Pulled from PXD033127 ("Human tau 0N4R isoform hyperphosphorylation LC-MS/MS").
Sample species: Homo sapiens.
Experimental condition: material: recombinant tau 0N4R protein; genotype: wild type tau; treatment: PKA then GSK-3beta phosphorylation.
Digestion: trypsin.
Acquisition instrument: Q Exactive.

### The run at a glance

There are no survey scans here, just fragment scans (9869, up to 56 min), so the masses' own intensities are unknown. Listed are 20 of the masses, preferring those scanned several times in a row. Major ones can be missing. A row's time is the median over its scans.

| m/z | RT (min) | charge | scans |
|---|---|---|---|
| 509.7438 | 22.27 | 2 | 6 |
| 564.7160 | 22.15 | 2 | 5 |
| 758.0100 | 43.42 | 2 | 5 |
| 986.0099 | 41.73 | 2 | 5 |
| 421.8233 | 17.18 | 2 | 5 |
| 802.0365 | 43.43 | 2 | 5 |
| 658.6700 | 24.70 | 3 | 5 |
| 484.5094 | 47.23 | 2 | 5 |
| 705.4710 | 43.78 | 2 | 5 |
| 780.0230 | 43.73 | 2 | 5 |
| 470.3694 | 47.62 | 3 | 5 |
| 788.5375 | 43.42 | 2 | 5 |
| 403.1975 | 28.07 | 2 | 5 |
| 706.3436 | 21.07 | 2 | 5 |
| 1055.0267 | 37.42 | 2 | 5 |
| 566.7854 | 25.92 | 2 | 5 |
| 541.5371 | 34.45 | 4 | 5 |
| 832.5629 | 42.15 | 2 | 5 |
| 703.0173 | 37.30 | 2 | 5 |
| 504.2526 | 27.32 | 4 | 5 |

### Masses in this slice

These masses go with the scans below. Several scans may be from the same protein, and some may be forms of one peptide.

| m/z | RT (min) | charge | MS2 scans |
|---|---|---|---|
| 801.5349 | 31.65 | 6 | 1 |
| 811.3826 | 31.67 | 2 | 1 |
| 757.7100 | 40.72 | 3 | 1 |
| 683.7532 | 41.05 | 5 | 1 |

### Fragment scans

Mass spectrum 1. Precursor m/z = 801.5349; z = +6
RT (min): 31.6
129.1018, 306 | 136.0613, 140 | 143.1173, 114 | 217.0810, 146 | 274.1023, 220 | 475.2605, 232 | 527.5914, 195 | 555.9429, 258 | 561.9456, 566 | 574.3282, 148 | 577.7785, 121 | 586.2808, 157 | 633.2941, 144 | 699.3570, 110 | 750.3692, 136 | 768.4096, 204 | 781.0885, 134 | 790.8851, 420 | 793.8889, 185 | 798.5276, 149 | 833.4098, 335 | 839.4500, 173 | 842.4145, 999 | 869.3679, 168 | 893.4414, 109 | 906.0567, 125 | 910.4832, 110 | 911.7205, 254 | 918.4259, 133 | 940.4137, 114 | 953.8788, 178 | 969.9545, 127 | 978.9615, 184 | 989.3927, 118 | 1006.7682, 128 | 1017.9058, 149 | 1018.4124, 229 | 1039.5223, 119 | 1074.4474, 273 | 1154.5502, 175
Annotated peaks: nothing assigned
Peptide call: unassigned

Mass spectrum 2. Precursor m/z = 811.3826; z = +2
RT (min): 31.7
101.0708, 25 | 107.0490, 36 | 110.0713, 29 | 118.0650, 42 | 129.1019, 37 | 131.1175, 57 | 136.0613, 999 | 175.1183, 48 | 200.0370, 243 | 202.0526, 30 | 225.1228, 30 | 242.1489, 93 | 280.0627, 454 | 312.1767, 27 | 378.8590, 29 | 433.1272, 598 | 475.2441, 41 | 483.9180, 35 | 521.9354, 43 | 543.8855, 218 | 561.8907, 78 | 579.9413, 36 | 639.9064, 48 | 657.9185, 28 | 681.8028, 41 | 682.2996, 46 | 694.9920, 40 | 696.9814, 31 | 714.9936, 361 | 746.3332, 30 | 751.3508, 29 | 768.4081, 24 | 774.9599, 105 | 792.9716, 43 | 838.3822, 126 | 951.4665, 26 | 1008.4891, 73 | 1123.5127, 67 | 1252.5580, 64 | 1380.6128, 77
Annotated peaks: [(175.1183, "y1"), (312.1767, "y2"), (475.2441, "y3"), (751.3508, "y5"), (838.3822, "y6"), (951.4665, "y7"), (1008.4891, "y8"), (1123.5127, "y9"), (1252.5580, "y10"), (1380.6128, "y11"), (242.1489, "b2"), (681.8028, "y11-H2O++"), (682.2996, "y11-NH3++"), (746.3332, "y12-NH3++"), (225.1228, "b2-NH3"), (101.0708, "immonium Q"), (110.0713, "immonium H")]
Peptide call: LQQEDGISFEYHR
How sure: 99%
Other possibilities: none in contention

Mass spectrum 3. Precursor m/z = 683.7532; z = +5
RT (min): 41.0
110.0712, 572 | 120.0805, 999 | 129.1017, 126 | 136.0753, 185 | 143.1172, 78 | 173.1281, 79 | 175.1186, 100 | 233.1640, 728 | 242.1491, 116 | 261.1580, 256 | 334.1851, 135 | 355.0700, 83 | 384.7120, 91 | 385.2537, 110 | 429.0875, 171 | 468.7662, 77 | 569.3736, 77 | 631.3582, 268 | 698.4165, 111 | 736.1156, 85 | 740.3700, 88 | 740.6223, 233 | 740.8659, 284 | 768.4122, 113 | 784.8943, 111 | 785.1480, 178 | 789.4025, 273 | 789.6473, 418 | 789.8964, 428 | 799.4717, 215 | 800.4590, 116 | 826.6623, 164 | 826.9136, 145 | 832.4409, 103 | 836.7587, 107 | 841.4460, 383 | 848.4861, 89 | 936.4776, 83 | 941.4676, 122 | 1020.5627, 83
Annotated peaks: [(175.1186, "y1"), (385.2537, "y3"), (569.3736, "y5"), (698.4165, "y6"), (799.4717, "y7"), (468.7662, "y8++"), (841.4460, "y15++"), (261.1580, "b2"), (832.4409, "y15-H2O++"), (789.8964, "b13-H2O++"), (233.1640, "a2"), (242.1491, "int. QL"), (334.1851, "int. PVH"), (110.0712, "immonium H"), (120.0805, "immonium F"), (136.0753, "immonium Y")]
Peptide call: IFPVHWQFGQLDQHPIDGYLSHTELAPLR
How sure: 90%
Other possibilities: none in contention

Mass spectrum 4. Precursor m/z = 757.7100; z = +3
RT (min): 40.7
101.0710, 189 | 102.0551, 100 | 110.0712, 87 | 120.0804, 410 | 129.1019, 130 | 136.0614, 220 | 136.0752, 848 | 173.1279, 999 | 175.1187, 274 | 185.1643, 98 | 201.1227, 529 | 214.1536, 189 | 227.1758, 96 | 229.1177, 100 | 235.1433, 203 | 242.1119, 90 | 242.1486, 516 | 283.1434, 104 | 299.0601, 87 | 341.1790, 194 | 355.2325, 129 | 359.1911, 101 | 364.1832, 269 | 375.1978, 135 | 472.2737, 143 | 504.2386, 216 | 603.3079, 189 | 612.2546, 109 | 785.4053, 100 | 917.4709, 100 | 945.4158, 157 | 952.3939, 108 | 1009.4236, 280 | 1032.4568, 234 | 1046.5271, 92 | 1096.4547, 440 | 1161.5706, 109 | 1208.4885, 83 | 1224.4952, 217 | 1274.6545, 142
Annotated peaks: [(175.1187, "y1"), (375.1978, "y3"), (504.2386, "y4"), (603.3079, "y5"), (952.3939, "y8"), (1009.4236, "y9"), (1096.4547, "y10"), (201.1227, "b2"), (364.1832, "b3"), (1032.4568, "y10-CH4SO"), (173.1279, "a2"), (214.1536, "int. LQ-CO"), (227.1758, "int. IL"), (229.1177, "int. VE"), (242.1486, "int. LQ"), (355.2325, "int. ILQ"), (359.1911, "int. VSAT"), (101.0710, "immonium Q"), (102.0551, "immonium E"), (136.0752, "immonium Y")]
Peptide call: SIYVSATVILQSGSDM[Oxidation]VEAER
How sure: 99%
Other possibilities: none in contention
From: Complement C3 (C3, Q2UVX4, Bos taurus), a common contaminant

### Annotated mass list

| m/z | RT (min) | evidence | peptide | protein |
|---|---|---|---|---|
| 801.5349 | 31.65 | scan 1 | unknown | - |
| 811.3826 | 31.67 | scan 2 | LQQEDGISFEYHR | - |
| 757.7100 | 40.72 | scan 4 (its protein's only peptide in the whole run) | SIYVSATVILQSGSDM[Oxidation]VEAER | C3 of Bos taurus, a contaminant (rests on one peptide) |
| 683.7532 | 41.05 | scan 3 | IFPVHWQFGQLDQHPIDGYLSHTELAPLR | - |